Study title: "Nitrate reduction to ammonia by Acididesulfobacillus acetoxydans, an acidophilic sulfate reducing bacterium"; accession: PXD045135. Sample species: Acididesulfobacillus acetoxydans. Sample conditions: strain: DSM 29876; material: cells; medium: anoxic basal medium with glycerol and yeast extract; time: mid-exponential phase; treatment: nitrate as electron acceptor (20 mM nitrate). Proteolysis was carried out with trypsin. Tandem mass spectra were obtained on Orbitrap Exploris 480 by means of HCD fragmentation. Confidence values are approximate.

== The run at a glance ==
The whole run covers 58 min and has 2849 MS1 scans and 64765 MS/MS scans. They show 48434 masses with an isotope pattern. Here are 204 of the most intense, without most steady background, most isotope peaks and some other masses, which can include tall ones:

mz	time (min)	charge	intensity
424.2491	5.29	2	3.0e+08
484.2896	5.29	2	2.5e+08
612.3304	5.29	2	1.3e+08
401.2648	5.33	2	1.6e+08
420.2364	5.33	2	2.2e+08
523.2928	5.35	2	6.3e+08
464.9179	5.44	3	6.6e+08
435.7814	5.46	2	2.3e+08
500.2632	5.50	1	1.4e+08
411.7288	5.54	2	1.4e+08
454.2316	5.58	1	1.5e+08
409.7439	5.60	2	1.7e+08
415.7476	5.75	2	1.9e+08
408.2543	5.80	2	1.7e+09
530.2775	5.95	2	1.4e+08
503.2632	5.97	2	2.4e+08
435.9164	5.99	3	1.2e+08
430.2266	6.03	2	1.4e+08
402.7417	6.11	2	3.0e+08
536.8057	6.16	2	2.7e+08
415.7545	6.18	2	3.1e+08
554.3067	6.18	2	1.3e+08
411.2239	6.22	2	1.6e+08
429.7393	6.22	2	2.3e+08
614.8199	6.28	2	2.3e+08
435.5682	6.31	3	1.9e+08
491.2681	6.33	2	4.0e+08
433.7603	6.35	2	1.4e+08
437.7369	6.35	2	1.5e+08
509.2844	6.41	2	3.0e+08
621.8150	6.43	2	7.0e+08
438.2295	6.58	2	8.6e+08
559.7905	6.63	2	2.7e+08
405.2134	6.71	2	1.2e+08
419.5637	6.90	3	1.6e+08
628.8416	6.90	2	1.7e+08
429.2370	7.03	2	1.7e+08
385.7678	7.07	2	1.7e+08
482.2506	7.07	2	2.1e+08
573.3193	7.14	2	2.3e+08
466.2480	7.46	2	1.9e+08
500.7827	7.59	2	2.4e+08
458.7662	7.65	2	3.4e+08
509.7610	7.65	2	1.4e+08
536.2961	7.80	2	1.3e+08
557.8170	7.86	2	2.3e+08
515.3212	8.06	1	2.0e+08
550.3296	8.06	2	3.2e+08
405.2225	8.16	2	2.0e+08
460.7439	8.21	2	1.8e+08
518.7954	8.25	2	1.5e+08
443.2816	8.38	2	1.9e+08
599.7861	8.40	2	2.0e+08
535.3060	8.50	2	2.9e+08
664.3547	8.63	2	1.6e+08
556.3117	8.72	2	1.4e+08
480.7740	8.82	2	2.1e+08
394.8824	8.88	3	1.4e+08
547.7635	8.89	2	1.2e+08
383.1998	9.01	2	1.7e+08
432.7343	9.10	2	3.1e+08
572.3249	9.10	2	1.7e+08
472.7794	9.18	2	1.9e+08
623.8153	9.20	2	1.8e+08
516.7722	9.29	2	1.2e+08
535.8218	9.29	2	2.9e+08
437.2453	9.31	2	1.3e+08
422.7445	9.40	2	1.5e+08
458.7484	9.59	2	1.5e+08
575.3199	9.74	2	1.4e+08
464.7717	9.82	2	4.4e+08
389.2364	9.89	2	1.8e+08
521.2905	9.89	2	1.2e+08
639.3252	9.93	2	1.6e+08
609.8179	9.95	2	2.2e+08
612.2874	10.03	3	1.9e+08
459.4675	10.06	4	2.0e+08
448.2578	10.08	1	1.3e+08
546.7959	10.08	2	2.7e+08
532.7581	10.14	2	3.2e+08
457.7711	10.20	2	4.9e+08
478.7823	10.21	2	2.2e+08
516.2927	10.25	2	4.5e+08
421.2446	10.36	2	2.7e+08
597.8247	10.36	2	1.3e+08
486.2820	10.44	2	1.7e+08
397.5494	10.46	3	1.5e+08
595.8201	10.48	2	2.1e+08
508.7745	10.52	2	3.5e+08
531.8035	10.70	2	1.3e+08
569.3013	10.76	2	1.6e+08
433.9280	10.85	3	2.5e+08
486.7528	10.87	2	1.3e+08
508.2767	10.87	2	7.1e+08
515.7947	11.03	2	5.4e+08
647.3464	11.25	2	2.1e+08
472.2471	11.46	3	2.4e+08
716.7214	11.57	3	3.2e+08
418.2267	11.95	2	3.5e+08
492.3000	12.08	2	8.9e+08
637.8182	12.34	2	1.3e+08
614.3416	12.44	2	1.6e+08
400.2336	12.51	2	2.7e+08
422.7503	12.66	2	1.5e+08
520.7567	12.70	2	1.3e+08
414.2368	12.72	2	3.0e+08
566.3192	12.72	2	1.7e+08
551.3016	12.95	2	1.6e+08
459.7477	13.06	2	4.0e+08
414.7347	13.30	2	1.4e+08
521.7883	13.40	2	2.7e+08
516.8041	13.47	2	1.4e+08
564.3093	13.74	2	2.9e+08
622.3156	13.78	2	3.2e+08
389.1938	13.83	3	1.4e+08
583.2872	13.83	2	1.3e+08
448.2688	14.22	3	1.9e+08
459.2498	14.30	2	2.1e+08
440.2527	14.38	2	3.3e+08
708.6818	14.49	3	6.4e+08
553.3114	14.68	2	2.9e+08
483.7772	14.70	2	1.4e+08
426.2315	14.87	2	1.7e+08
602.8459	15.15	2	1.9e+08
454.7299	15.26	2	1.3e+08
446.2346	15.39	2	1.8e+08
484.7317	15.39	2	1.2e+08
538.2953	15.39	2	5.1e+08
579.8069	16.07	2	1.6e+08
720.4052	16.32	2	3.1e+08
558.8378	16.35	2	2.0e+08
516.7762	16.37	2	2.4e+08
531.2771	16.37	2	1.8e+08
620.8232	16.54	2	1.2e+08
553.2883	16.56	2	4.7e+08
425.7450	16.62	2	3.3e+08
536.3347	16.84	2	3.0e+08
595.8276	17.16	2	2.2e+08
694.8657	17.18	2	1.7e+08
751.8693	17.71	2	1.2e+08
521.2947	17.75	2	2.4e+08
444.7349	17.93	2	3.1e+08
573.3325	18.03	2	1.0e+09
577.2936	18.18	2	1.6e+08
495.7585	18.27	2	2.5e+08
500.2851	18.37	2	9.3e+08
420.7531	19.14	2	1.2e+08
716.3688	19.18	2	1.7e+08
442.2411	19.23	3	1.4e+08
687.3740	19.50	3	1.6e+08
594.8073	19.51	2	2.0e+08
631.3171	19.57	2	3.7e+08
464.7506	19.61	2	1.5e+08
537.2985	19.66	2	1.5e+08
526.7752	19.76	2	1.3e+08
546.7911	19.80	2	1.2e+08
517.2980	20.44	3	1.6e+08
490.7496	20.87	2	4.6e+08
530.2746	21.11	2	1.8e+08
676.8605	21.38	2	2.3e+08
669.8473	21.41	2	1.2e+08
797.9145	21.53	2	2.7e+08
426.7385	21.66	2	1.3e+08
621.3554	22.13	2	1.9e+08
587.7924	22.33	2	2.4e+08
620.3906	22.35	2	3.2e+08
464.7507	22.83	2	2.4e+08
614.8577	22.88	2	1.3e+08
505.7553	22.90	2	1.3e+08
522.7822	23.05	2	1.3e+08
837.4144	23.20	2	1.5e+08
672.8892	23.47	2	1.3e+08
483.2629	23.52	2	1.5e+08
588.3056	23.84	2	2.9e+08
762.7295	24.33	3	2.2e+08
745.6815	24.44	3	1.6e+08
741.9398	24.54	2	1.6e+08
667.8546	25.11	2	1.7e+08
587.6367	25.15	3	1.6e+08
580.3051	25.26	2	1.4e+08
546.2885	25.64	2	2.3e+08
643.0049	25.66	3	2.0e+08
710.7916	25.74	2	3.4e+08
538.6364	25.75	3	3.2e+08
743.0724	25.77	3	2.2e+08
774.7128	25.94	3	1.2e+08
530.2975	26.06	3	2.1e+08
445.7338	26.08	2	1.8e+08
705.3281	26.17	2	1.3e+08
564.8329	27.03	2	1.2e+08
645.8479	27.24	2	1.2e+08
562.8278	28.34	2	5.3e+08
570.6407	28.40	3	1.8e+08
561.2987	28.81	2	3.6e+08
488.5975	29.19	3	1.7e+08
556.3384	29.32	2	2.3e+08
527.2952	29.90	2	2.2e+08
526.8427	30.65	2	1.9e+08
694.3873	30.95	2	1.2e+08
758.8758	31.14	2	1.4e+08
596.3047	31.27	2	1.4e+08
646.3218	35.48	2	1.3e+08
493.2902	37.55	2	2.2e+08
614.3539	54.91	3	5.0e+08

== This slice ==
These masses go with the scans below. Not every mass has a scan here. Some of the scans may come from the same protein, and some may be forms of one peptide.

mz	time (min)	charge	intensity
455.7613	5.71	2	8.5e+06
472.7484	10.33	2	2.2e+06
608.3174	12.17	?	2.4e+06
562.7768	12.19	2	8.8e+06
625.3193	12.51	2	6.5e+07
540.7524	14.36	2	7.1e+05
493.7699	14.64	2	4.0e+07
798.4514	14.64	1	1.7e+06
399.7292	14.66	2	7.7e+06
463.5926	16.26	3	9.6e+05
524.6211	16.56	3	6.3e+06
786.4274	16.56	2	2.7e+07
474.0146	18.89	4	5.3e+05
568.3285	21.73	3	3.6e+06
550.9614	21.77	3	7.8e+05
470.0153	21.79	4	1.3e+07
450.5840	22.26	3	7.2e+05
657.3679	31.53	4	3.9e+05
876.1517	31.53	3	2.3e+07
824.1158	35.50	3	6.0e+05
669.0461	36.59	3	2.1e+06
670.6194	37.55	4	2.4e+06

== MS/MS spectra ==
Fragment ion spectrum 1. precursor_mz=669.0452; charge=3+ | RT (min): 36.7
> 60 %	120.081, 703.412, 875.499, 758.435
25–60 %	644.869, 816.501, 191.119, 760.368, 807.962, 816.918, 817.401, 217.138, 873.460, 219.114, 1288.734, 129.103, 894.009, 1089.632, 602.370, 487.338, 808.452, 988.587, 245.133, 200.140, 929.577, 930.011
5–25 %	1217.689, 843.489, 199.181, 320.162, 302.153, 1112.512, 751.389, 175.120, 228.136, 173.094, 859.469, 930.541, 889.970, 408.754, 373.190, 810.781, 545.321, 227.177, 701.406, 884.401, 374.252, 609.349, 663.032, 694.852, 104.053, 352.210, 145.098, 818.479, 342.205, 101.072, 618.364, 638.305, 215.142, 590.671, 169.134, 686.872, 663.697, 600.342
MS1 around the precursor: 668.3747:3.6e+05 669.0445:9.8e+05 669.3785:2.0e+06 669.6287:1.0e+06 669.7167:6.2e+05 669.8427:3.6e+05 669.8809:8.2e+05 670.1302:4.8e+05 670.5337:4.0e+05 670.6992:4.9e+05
Assignment: FATAVNIAQTLGSLEKVSR
Certainty: secure, 99%
Protein: Cell wall binding repeat 2 (DEACI_2069, A0A8S0WA60)
Identified fragments: 101.072 = immonium Q; 120.081 = immonium F; 145.098 = int AT-CO; 173.094 = int AT; 175.120 = y1; 191.119 = a2; 200.140 = int NI-CO; 215.142 = int TL; 219.114 = b2; 228.136 = int NI; 302.153 = b3-H2O; 320.162 = b3; 373.190 = b4-H2O; 545.321 = y10^2+; 600.342 = y5-H2O; 609.349 = y11^2+; 618.364 = y5; 644.869 = y12^2+; 663.032 = prec-H2O^3+; 701.406 = y13^2+; 758.435 = y14^2+; 807.962 = y15^2+; 818.479 = y7; 843.489 = y16^2+; 875.499 = y8; 894.009 = y17^2+; 988.587 = y9; 1089.632 = y10; 1217.689 = y11; 1288.734 = y12
Another precursor seems to contribute: MLMTKDDLTRDQALLLLTDLAKR (4+, m/z 669.38): 245.133 = b2; 374.252 = y3; 487.338 = y4; 602.370 = y5; 703.412 = y6; 816.501 = y7

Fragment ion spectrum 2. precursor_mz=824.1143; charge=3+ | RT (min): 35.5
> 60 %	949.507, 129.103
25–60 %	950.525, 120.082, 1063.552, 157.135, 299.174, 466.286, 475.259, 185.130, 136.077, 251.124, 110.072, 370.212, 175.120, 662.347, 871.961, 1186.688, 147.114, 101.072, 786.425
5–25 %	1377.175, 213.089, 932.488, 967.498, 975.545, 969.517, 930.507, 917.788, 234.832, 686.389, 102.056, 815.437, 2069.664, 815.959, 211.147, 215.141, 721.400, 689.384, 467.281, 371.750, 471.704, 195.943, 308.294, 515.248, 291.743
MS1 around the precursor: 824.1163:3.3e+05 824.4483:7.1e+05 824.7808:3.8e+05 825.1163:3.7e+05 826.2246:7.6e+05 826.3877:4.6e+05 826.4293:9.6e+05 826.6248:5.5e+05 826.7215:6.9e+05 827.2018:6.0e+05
Assignment: ALNAPILLTQGDSLNPYTQAELK
Certainty: probable, 90%
Protein: Cell wall binding repeat 2 (DEACI_2069, A0A8S0WA60)
Identified fragments: 101.072 = immonium Q; 102.056 = immonium E; 129.103 = y1-H2O; 136.077 = immonium Y; 147.114 = y1; 157.135 = a2; 185.130 = b2; 299.174 = b3; 370.212 = b4; 475.259 = y8^2+; 689.384 = y6; 932.488 = y8-NH3; 949.507 = y8; 1063.552 = y9

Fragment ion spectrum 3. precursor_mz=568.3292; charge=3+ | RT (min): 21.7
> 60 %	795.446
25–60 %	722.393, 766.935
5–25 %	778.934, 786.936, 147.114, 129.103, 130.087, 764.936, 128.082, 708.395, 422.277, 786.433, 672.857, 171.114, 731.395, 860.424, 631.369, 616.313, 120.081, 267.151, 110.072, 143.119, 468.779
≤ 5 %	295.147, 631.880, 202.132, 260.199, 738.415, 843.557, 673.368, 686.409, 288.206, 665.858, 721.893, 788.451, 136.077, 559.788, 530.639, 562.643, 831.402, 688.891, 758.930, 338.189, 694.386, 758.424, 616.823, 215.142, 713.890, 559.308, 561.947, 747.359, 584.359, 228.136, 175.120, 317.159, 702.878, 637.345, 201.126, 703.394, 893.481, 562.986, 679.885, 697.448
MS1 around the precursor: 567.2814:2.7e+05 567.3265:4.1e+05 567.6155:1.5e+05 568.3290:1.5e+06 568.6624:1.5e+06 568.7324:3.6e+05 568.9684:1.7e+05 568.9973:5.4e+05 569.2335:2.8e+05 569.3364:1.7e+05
Assignment: LGGVDRFDTNRLVIK
Certainty: secure, 99%
Protein: Cell wall binding repeat 2 (DEACI_2069, A0A8S0WA60)
Identified fragments: 120.081 = immonium F; 129.103 = y1-H2O; 130.087 = y1-NH3; 143.119 = a2; 147.114 = y1; 171.114 = b2; 228.136 = b3; 260.199 = y2; 422.277 = y7^2+; 616.313 = b11^2+; 631.369 = y10^2+; 672.857 = b12^2+; 679.885 = y11-H2O^2+; 688.891 = y11^2+; 722.393 = b13^2+; 758.424 = y13-NH3^2+; 758.930 = y13-NH3^2+ M+1; 766.935 = y13^2+; 778.934 = b14^2+; 786.433 = y14-H2O^2+; 786.936 = y14-NH3^2+; 795.446 = y14^2+; 860.424 = b8

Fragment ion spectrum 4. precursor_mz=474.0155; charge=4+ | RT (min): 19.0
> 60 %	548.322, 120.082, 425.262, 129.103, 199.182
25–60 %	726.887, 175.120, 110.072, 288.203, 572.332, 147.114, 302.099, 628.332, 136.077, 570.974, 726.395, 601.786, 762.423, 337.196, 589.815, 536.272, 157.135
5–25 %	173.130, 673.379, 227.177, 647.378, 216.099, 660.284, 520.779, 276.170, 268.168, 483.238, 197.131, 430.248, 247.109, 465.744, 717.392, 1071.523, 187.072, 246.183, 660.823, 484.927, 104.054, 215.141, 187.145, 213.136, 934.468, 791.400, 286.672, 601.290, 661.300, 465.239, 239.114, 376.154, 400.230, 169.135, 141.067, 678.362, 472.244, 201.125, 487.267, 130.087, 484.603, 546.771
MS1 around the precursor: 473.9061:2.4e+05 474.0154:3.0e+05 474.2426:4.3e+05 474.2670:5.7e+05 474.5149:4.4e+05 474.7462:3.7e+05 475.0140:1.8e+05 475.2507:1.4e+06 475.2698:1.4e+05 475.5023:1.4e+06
Assignment: LLTNPVALHGDEKGW[Oxidation]VK
Certainty: favoured, 70%
Protein: Ferredoxin-NADP+ reductase (DEACI_2509, A0A8S0VXP4), if the peptide is right
Identified fragments: 110.072 = immonium H; 129.103 = y1-H2O; 130.087 = y1-NH3; 147.114 = y1; 199.182 = a2; 227.177 = b2; 246.183 = y2; 268.168 = int PVA; 302.099 = int GDE; 430.248 = y3-H2O; 484.603 = y13^3+; 487.267 = y4-H2O; 536.272 = y9^2+; 628.332 = y11^2+; 717.392 = y13-H2O^2+; 726.395 = y13^2+; 762.423 = y6; 934.468 = y8; 1071.523 = y9

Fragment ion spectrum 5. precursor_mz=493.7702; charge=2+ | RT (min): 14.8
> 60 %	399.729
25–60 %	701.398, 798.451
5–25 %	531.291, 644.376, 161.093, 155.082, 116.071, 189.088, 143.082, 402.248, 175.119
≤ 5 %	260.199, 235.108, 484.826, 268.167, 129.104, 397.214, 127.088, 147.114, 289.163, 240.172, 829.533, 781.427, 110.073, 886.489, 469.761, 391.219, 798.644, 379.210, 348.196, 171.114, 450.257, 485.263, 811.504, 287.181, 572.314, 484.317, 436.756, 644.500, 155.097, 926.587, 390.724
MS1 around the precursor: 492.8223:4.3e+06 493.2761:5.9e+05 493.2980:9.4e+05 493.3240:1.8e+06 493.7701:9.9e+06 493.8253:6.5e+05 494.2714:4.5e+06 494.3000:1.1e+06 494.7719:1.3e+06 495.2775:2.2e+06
Assignment: STPGLELNR
Certainty: secure, 99%
Protein: Ferredoxin-NADP+ reductase (DEACI_2509, A0A8S0VXP4)
Identified fragments: 127.088 = int PG-CO; 155.082 = int PG; 161.093 = a2; 171.114 = int GL; 175.119 = y1; 189.088 = b2; 268.167 = int PGL; 289.163 = y2; 390.724 = y7-H2O^2+; 391.219 = y7-NH3^2+; 399.729 = y7^2+; 402.248 = y3; 450.257 = y8^2+; 531.291 = y4; 644.376 = y5; 701.398 = y6; 781.427 = y7-NH3; 798.451 = y7

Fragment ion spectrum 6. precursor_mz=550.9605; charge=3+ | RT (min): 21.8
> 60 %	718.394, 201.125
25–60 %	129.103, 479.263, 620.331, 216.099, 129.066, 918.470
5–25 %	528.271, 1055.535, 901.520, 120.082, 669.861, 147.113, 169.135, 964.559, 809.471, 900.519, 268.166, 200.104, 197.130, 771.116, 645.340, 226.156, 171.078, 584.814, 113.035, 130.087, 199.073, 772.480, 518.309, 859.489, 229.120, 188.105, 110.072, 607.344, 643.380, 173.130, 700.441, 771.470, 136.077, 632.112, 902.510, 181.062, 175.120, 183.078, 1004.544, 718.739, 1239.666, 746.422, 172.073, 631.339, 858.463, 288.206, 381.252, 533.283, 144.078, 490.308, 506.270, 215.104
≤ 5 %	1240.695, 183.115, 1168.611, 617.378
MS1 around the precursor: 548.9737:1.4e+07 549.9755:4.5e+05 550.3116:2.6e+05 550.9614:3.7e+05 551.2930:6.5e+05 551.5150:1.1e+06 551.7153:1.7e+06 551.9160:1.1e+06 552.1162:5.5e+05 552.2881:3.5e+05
Assignment: TNPVALHGDEKGWVK
Certainty: secure, 99%
Protein: Ferredoxin-NADP+ reductase (DEACI_2509, A0A8S0VXP4)
Identified fragments: 110.072 = immonium H; 129.103 = y1-H2O; 130.087 = y1-NH3; 147.113 = y1; 188.105 = a2; 199.073 = b2-NH3; 216.099 = b2; 268.166 = int PVA; 381.252 = int PVAL; 479.263 = y13^3+; 518.309 = int PVALH; 528.271 = y9^2+; 584.814 = y10^2+; 617.378 = y5; 620.331 = y11^2+; 669.861 = y12^2+; 718.394 = y13^2+; 746.422 = y6; 918.470 = y8; 1055.535 = y9; 1168.611 = y10; 1239.666 = y11

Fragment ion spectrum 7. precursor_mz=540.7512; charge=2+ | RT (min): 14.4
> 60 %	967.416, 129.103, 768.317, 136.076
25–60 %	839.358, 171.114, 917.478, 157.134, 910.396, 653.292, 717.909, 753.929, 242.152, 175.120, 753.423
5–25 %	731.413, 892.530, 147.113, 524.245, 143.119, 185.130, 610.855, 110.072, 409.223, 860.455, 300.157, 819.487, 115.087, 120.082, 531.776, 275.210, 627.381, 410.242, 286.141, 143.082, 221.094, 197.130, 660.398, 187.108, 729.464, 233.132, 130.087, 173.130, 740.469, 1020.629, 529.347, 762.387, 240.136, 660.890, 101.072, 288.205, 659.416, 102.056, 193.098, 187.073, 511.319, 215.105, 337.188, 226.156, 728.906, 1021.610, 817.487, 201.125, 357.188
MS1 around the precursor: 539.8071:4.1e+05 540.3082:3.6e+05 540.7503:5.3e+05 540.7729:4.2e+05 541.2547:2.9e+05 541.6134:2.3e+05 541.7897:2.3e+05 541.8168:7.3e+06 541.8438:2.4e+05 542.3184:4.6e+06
Assignment: LGAADEDSFR
Certainty: probable, 90%
Protein: Rqc2 homolog RqcH (rqcH, A0A8S0W9S4)
Identified fragments: 102.056 = immonium E; 120.082 = immonium F; 143.119 = a2; 171.114 = b2; 175.120 = y1; 242.152 = b3; 409.223 = y3; 524.245 = y4; 653.292 = y5; 768.317 = y6; 839.358 = y7; 910.396 = y8; 967.416 = y9
Another precursor seems to contribute: YGESDQIIR (2+, m/z 540.77): 221.094 = b2; 288.205 = y2; 529.347 = y4; 731.413 = y6; 860.455 = y7; 917.478 = y8

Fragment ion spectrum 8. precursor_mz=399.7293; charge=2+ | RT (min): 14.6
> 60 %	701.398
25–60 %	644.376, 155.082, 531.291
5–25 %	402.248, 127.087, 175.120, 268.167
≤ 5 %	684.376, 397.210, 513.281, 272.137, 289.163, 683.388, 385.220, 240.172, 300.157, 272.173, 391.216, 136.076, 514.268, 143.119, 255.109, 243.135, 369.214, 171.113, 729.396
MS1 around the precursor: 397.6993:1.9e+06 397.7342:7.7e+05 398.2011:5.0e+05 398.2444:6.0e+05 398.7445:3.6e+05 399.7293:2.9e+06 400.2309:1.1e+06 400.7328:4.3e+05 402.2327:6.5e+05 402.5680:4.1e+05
Compared with scan 5, this peptide measures about 188.08 Da lighter. The two peak together, so the shorter may have broken off the longer in the ion source. Recurring here: scan 5's y1, y2, y3, y4, y5 and y6.
Assignment: PGLELNR
Certainty: secure, 99%
Protein: Ferredoxin-NADP+ reductase (DEACI_2509, A0A8S0VXP4)
Identified fragments: 127.087 = a2; 143.119 = int GL-CO; 155.082 = b2; 171.113 = int GL; 175.120 = y1; 240.172 = a3; 243.135 = int LE; 268.167 = b3; 272.137 = y2-NH3; 289.163 = y2; 300.157 = int GLE; 369.214 = a4; 385.220 = y3-NH3; 391.216 = prec-NH3^2+; 397.210 = b4; 402.248 = y3; 513.281 = y4-H2O; 514.268 = y4-NH3; 531.291 = y4; 644.376 = y5; 683.388 = y6-H2O; 684.376 = y6-NH3; 701.398 = y6

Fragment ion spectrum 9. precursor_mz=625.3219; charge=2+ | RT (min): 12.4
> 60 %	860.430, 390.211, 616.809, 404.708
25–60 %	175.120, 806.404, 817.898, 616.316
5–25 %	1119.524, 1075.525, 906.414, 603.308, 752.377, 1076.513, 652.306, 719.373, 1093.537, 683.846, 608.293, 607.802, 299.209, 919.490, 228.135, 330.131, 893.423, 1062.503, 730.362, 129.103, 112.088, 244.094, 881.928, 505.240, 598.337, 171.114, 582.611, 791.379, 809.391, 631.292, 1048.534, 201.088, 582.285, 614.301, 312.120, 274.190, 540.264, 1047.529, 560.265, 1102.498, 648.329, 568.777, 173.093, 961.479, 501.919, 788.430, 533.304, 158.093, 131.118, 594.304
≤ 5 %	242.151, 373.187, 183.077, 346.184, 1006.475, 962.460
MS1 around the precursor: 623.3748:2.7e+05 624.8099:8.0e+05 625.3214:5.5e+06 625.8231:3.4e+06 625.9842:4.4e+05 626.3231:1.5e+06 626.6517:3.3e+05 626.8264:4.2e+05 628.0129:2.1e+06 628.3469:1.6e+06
Against scan 3, this peptide measures about 453.34 Da lighter. Shared peaks include scan 3's b2, b3 and b8. Shifted by that mass, divided by the ion's charge: scan 3's y10^2+ to 404.708 (y6^2+ here), y13^2+ to 540.264 (y9^2+ here), y14^2+ to 568.777 (y10^2+ here).
Assignment: LGGVDRFDTNR
Certainty: secure, 99%
Protein: Cell wall binding repeat 2 (DEACI_2069, A0A8S0WA60)
Identified fragments: 112.088 = immonium R-NH3; 158.093 = y1-NH3; 171.114 = b2; 175.120 = y1; 228.135 = b3; 373.187 = y3-NH3; 390.211 = y3; 404.708 = y6^2+; 505.240 = y4; 540.264 = y9^2+; 560.265 = y10-NH3^2+; 568.777 = y10^2+; 598.337 = b6; 616.316 = prec-H2O^2+; 616.809 = prec-NH3^2+; 652.306 = y5; 791.379 = y6-NH3; 860.430 = b8; 906.414 = y7-NH3; 961.479 = b9; 1047.529 = a10; 1062.503 = y9-NH3; 1075.525 = b10; 1119.524 = y10-NH3
Another precursor seems to contribute: EAEISGETGISR (2+, m/z 624.81): 201.088 = b2; 330.131 = b3; 533.304 = y5; 719.373 = y7; 806.404 = y8; 919.490 = y9; 1048.534 = y10

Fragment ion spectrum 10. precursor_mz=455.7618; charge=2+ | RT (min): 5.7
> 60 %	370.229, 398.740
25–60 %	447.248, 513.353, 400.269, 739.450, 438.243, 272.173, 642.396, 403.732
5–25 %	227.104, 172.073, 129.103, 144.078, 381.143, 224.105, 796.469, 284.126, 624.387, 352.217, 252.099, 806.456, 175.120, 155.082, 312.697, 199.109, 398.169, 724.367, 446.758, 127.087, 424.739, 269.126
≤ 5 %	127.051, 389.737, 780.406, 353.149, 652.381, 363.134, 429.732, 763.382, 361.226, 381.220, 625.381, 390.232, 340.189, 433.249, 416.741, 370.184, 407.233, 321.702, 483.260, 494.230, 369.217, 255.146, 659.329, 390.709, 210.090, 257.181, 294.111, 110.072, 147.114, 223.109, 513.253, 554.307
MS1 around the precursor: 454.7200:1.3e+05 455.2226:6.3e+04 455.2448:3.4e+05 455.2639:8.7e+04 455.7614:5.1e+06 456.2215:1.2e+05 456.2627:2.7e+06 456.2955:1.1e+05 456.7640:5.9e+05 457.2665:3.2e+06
Assignment: NGPEIKPR
Certainty: secure, 99%
Protein: Rqc2 homolog RqcH (rqcH, A0A8S0W9S4)
Identified fragments: 127.087 = int GP-CO; 144.078 = a2; 155.082 = int GP; 172.073 = b2; 175.120 = y1; 199.109 = int PE-CO; 227.104 = int PE; 252.099 = b3-NH3; 255.146 = y2-NH3; 257.181 = y4^2+; 269.126 = b3; 272.173 = y2; 284.126 = int GPE; 312.697 = y5-H2O^2+; 321.702 = y5^2+; 340.189 = int PEI; 361.226 = y6-H2O^2+; 370.229 = y6^2+; 381.143 = b4-NH3; 389.737 = y7-H2O^2+; 398.169 = b4; 398.740 = y7^2+; 400.269 = y3; 446.758 = prec-H2O^2+; 447.248 = prec-NH3^2+; 494.230 = b5-NH3; 513.353 = y4; 624.387 = y5-H2O; 642.396 = y5; 739.450 = y6; 796.469 = y7

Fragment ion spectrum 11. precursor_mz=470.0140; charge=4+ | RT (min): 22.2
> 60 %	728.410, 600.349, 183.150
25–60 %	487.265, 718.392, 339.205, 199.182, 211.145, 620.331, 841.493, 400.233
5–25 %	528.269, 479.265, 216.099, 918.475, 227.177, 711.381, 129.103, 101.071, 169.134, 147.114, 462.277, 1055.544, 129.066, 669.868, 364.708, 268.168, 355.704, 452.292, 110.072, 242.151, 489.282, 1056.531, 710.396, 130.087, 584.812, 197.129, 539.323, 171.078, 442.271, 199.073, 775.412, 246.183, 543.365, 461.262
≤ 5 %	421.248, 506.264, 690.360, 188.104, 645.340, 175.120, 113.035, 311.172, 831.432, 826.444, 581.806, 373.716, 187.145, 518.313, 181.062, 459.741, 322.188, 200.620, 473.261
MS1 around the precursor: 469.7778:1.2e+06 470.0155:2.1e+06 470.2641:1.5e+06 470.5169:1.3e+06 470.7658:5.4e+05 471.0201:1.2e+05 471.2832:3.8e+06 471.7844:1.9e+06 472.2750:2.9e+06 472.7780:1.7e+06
Against scan 6, the neutral mass is about 226.17 Da heavier. The two peak together, so the shorter may have broken off the longer in the ion source. The peaks in common include that scan's y1, y8, y9^2+, y10^2+, y11^2+, y12^2+, y13^2+ and y13^3+. Moved by the same mass: that scan's b2 to 442.271 (b4 here).
Assignment: LLTNPVALHGDEKGWVK
Certainty: secure, 99%
Protein: Ferredoxin-NADP+ reductase (DEACI_2509, A0A8S0VXP4)
Identified fragments: 110.072 = immonium H; 129.103 = y1-H2O; 130.087 = y1-NH3; 147.114 = y1; 169.134 = int PV-CO; 188.104 = int TN-CO; 197.129 = int PV; 199.182 = a2; 216.099 = int TN; 227.177 = b2; 246.183 = y2; 268.168 = int PVA; 311.172 = int NPV; 322.188 = int ALH; 364.708 = y6-H2O^2+; 373.716 = y6^2+; 442.271 = b4; 459.741 = y8^2+; 479.265 = y13^3+; 489.282 = y4; 518.313 = int PVALH; 528.269 = y9^2+; 539.323 = b5; 584.812 = y10^2+; 600.349 = y5-NH3; 620.331 = y11^2+; 669.868 = y12^2+; 718.392 = y13^2+; 728.410 = y6-H2O; 775.412 = y14^2+; 918.475 = y8

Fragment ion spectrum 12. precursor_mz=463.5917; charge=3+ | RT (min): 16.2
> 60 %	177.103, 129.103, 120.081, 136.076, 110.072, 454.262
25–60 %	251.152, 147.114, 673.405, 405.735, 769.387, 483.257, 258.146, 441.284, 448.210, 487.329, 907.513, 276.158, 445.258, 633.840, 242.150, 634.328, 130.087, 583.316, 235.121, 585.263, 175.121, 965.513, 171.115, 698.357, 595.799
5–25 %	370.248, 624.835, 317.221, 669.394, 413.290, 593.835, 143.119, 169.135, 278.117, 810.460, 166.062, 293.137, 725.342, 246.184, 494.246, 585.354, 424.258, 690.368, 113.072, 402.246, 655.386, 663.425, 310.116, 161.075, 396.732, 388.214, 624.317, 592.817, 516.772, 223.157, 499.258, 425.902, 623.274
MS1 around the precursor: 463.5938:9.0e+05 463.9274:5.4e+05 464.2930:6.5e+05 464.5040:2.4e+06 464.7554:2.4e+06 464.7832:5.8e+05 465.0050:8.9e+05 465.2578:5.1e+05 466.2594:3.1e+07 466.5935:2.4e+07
Assignment: LLT[Dehydrated]NPVALHGDEK
Certainty: probable, 85%
Protein: Ferredoxin-NADP+ reductase (DEACI_2509, A0A8S0VXP4)
Identified fragments: 110.072 = immonium H; 129.103 = y1-H2O; 130.087 = y1-NH3; 147.114 = y1; 258.146 = y2-H2O; 276.158 = y2; 293.137 = y5^2+; 310.116 = int HGD; 424.258 = b4; 448.210 = y4; 483.257 = y9^2+; 585.263 = y5; 673.405 = b7-H2O; 698.357 = y6; 769.387 = y7; 965.513 = y9

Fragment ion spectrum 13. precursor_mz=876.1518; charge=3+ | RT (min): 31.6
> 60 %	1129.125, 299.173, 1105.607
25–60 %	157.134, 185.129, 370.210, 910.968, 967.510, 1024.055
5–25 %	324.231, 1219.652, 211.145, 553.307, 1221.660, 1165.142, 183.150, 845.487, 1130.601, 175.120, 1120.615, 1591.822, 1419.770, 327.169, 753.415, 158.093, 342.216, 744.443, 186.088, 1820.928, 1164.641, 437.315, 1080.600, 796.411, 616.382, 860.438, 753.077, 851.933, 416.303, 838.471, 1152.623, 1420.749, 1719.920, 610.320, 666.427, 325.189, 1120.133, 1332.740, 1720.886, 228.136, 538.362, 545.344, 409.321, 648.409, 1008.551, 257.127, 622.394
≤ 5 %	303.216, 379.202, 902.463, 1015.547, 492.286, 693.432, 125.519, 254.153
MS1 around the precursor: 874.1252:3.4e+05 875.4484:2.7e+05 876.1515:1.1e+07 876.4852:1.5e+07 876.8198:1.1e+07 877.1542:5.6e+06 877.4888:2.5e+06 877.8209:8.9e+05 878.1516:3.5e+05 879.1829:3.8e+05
Relative to scan 2, this peptide measures about 156.11 Da heavier. Shared peaks include that scan's b2, b3 and b4. Shifted by that mass, divided by the ion's charge: that scan's y6 to 845.487 (y7 here), y8 to 1105.607 (y9 here), y8^2+ to 553.307 (y9^2+ here), y9 to 1219.652 (y10 here).
Assignment: ALNAPILLTQGDSLNPYTQAELKR
Certainty: secure, 99%
Protein: Cell wall binding repeat 2 (DEACI_2069, A0A8S0WA60)
Identified fragments: 157.134 = a2; 158.093 = y1-NH3; 175.120 = y1; 183.150 = int PI-CO; 185.129 = b2; 186.088 = int NA; 211.145 = int PI; 228.136 = int LN; 299.173 = b3; 303.216 = y2; 324.231 = int PIL; 325.189 = int LNP; 342.216 = a4; 370.210 = b4; 416.303 = y3; 437.315 = int PILL; 538.362 = int PILLT; 545.344 = y4; 553.307 = y9^2+; 616.382 = y5; 666.427 = int PILLTQ; 693.432 = b7; 744.443 = y6; 796.411 = y14^2+; 845.487 = y7; 851.933 = y15-NH3^2+; 860.438 = y15^2+; 902.463 = y16-NH3^2+; 910.968 = y16^2+; 967.510 = y17^2+; 1008.551 = y8; 1015.547 = y18-NH3^2+; 1024.055 = y18^2+; 1080.600 = y19^2+; 1105.607 = y9; 1120.615 = y20-NH3^2+; 1129.125 = y20^2+; 1164.641 = y21^2+; 1165.142 = y21^2+ M+1; 1219.652 = y10; 1221.660 = y22^2+; 1332.740 = y11; 1419.770 = y12; 1591.822 = y14; 1820.928 = y16

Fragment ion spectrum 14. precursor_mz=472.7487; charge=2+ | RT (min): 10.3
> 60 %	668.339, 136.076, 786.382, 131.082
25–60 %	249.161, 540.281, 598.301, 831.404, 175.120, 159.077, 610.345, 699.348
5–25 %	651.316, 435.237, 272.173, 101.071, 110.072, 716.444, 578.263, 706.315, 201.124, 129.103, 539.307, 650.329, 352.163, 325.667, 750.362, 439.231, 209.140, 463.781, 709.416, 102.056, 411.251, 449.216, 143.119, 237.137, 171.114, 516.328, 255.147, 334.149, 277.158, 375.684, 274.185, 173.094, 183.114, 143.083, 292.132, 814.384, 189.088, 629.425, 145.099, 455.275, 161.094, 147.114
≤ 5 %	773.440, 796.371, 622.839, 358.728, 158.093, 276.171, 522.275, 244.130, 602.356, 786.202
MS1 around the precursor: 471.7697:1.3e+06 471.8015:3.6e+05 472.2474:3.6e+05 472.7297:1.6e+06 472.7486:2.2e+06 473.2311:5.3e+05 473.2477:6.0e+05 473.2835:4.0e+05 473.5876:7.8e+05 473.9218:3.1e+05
Assignment: LYQTYTR
Certainty: secure, 99%
Protein: Rqc2 homolog RqcH (rqcH, A0A8S0W9S4)
Identified fragments: 101.071 = immonium Q; 136.076 = immonium Y; 158.093 = y1-NH3; 175.120 = y1; 249.161 = a2; 276.171 = y2; 277.158 = b2; 325.667 = y5-H2O^2+; 439.231 = y3; 522.275 = y4-H2O; 540.281 = y4; 650.329 = y5-H2O; 651.316 = b5-H2O; 668.339 = y5; 814.384 = y6-NH3; 831.404 = y6
Another precursor seems to contribute: HVDPEQVAQHVR (3+, m/z 472.25): 237.137 = b2; 352.163 = b3; 411.251 = y3; 449.216 = b4; 539.307 = y4; 578.263 = b5; 610.345 = y5; 706.315 = b6; 709.416 = y6

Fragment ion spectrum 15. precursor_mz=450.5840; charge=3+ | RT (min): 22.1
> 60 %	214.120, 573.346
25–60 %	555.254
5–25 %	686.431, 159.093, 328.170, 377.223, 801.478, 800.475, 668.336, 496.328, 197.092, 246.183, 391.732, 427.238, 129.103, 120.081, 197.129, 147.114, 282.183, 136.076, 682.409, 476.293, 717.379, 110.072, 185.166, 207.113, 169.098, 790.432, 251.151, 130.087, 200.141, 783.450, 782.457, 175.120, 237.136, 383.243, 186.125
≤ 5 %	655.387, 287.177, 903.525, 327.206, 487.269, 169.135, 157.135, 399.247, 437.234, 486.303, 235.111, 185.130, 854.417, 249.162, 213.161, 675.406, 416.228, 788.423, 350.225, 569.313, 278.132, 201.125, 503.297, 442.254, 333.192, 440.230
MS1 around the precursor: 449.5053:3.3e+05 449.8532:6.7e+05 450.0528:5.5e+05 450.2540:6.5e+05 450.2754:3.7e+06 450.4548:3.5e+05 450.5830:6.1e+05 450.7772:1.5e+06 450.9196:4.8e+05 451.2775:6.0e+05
Assignment: GRPEDLWLHVK
Certainty: secure, 99%
Protein: Rqc2 homolog RqcH (rqcH, A0A8S0W9S4)
Identified fragments: 110.072 = immonium H; 129.103 = y1-H2O; 130.087 = y1-NH3; 147.114 = y1; 159.093 = immonium W; 246.183 = y2; 278.132 = b5^2+; 333.192 = y5-NH3^2+; 383.243 = y3; 437.234 = int WLH; 440.230 = b4; 496.328 = y4; 555.254 = b5; 668.336 = b6; 682.409 = y5; 854.417 = b7
Another precursor seems to contribute: VNIPVMVK (2+, m/z 450.28): 214.120 = b2; 327.206 = b3; 377.223 = y3; 476.293 = y4; 573.346 = y5; 686.431 = y6; 800.475 = y7

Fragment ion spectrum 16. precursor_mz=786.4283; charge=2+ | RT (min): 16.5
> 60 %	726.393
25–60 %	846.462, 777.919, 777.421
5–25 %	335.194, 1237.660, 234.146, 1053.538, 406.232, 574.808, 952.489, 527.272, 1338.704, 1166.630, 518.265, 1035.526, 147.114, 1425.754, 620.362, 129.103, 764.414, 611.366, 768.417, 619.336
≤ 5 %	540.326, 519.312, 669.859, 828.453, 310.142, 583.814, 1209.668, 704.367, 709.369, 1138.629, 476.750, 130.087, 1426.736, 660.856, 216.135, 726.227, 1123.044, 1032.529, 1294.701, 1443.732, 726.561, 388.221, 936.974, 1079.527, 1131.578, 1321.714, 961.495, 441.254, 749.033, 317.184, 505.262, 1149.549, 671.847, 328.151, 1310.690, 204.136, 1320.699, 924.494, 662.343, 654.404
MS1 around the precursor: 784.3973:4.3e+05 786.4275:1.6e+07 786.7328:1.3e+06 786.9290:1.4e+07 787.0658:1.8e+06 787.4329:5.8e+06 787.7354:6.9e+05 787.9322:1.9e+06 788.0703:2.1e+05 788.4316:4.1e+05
Assignment: RGNIVADPETLATSK
Certainty: secure, 99%
Protein: Ferredoxin-NADP+ reductase (DEACI_2509, A0A8S0VXP4)
Identified fragments: 129.103 = y1-H2O; 130.087 = y1-NH3; 147.114 = y1; 216.135 = y2-H2O; 234.146 = y2; 310.142 = int PET-H2O; 317.184 = y3-H2O; 328.151 = int PET; 335.194 = y3; 388.221 = y4-H2O; 406.232 = y4; 441.254 = b4; 476.750 = b9^2+; 518.265 = b10-H2O^2+; 519.312 = y5; 527.272 = b10^2+; 540.326 = b5; 574.808 = b11-H2O^2+; 583.814 = b11^2+; 611.366 = b6; 619.336 = b12^2+; 620.362 = y6; 660.856 = b13-H2O^2+; 669.859 = b13^2+; 704.367 = b14-H2O^2+; 709.369 = b7-NH3; 726.393 = b7; 777.421 = prec-H2O^2+; 777.919 = prec-NH3^2+; 828.453 = y8-H2O; 846.462 = y8; 924.494 = a9; 952.489 = b9; 961.495 = y9; 1032.529 = y10; 1035.526 = b10-H2O; 1053.538 = b10; 1138.629 = a11; 1166.630 = b11; 1209.668 = a12; 1237.660 = b12; 1320.699 = b13-H2O; 1321.714 = b13-H2O M+1; 1338.704 = b13; 1425.754 = b14

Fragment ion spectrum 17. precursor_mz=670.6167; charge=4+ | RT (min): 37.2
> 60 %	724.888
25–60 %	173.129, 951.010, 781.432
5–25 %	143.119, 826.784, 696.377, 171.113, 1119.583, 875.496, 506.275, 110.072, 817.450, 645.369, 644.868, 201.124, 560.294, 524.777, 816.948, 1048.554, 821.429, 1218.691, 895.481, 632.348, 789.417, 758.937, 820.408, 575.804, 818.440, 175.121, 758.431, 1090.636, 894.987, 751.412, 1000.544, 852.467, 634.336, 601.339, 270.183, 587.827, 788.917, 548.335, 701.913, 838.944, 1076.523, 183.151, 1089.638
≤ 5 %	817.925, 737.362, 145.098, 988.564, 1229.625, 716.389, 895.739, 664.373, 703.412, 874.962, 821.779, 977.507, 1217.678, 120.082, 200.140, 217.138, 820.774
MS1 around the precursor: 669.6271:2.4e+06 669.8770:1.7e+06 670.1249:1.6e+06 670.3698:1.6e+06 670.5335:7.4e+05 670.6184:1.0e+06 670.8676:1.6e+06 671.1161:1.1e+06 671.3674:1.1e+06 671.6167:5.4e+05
Assignment: SLGGSDRFATAVNIAQTLGSLEKVSR via the M+2 peak
Certainty: probable, 85%
Protein: Cell wall binding repeat 2 (DEACI_2069, A0A8S0WA60)
Identified fragments: 120.082 = immonium F; 173.129 = a2; 175.121 = y1; 201.124 = b2; 601.339 = y5-NH3; 644.868 = y12^2+; 645.369 = y12^2+ M+1; 758.431 = y14^2+; 758.937 = y14^2+ M+1; 820.408 = b8; 875.496 = y8; 988.564 = y9; 1089.638 = y10; 1090.636 = y10 M+1; 1217.678 = y11; 1218.691 = y11 M+1

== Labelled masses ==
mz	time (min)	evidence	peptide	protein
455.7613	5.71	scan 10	NGPEIKPR	rqcH
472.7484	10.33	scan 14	LYQTYTR	rqcH
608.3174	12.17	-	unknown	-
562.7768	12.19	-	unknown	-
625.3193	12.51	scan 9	LGGVDRFDTNR	Cell wall binding repeat 2 (A0A8S0WA60)
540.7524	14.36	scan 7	LGAADEDSFR	rqcH
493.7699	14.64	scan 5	STPGLELNR	Ferredoxin-NADP+ reductase (A0A8S0VXP4)
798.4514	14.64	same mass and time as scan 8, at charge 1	PGLELNR	Ferredoxin-NADP+ reductase (A0A8S0VXP4)
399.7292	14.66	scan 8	PGLELNR	Ferredoxin-NADP+ reductase (A0A8S0VXP4)
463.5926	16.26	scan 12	LLT[Dehydrated]NPVALHGDEK	Ferredoxin-NADP+ reductase (A0A8S0VXP4)
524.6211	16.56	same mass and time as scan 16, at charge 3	RGNIVADPETLATSK	Ferredoxin-NADP+ reductase (A0A8S0VXP4)
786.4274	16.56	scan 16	RGNIVADPETLATSK	Ferredoxin-NADP+ reductase (A0A8S0VXP4)
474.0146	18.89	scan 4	LLTNPVALHGDEKGW[Oxidation]VK (uncertain)	Ferredoxin-NADP+ reductase (A0A8S0VXP4), if the peptide is right
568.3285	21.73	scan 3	LGGVDRFDTNRLVIK	Cell wall binding repeat 2 (A0A8S0WA60)
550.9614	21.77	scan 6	TNPVALHGDEKGWVK	Ferredoxin-NADP+ reductase (A0A8S0VXP4)
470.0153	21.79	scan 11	LLTNPVALHGDEKGWVK	Ferredoxin-NADP+ reductase (A0A8S0VXP4)
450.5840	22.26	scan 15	GRPEDLWLHVK	rqcH
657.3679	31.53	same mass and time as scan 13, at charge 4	ALNAPILLTQGDSLNPYTQAELKR	Cell wall binding repeat 2 (A0A8S0WA60)
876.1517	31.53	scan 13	ALNAPILLTQGDSLNPYTQAELKR	Cell wall binding repeat 2 (A0A8S0WA60)
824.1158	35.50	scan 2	ALNAPILLTQGDSLNPYTQAELK	Cell wall binding repeat 2 (A0A8S0WA60)
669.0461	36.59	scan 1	FATAVNIAQTLGSLEKVSR	Cell wall binding repeat 2 (A0A8S0WA60)
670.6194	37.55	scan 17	SLGGSDRFATAVNIAQTLGSLEKVSR via the M+2 peak	Cell wall binding repeat 2 (A0A8S0WA60)

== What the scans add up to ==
- Scans 1, 2, 3, 9, 13 and 17: 6 peptides of Cell wall binding repeat 2 (DEACI_2069, A0A8S0WA60). These scans cover residues 99-122, 154-179 and 254-268 of its 898 residues.
- Scans 5, 6, 8, 11, 12 and 16: 6 peptides of Ferredoxin-NADP+ reductase (DEACI_2509, A0A8S0VXP4). These scans cover residues 337-353 and 403-426 of its 467 residues. Scan 4 may belong here too.
- Scans 7, 10, 14 and 15: 4 peptides of Rqc2 homolog RqcH (rqcH, A0A8S0W9S4). These scans cover residues 171-180, 234-240, 466-473 and 500-510 of its 609 residues.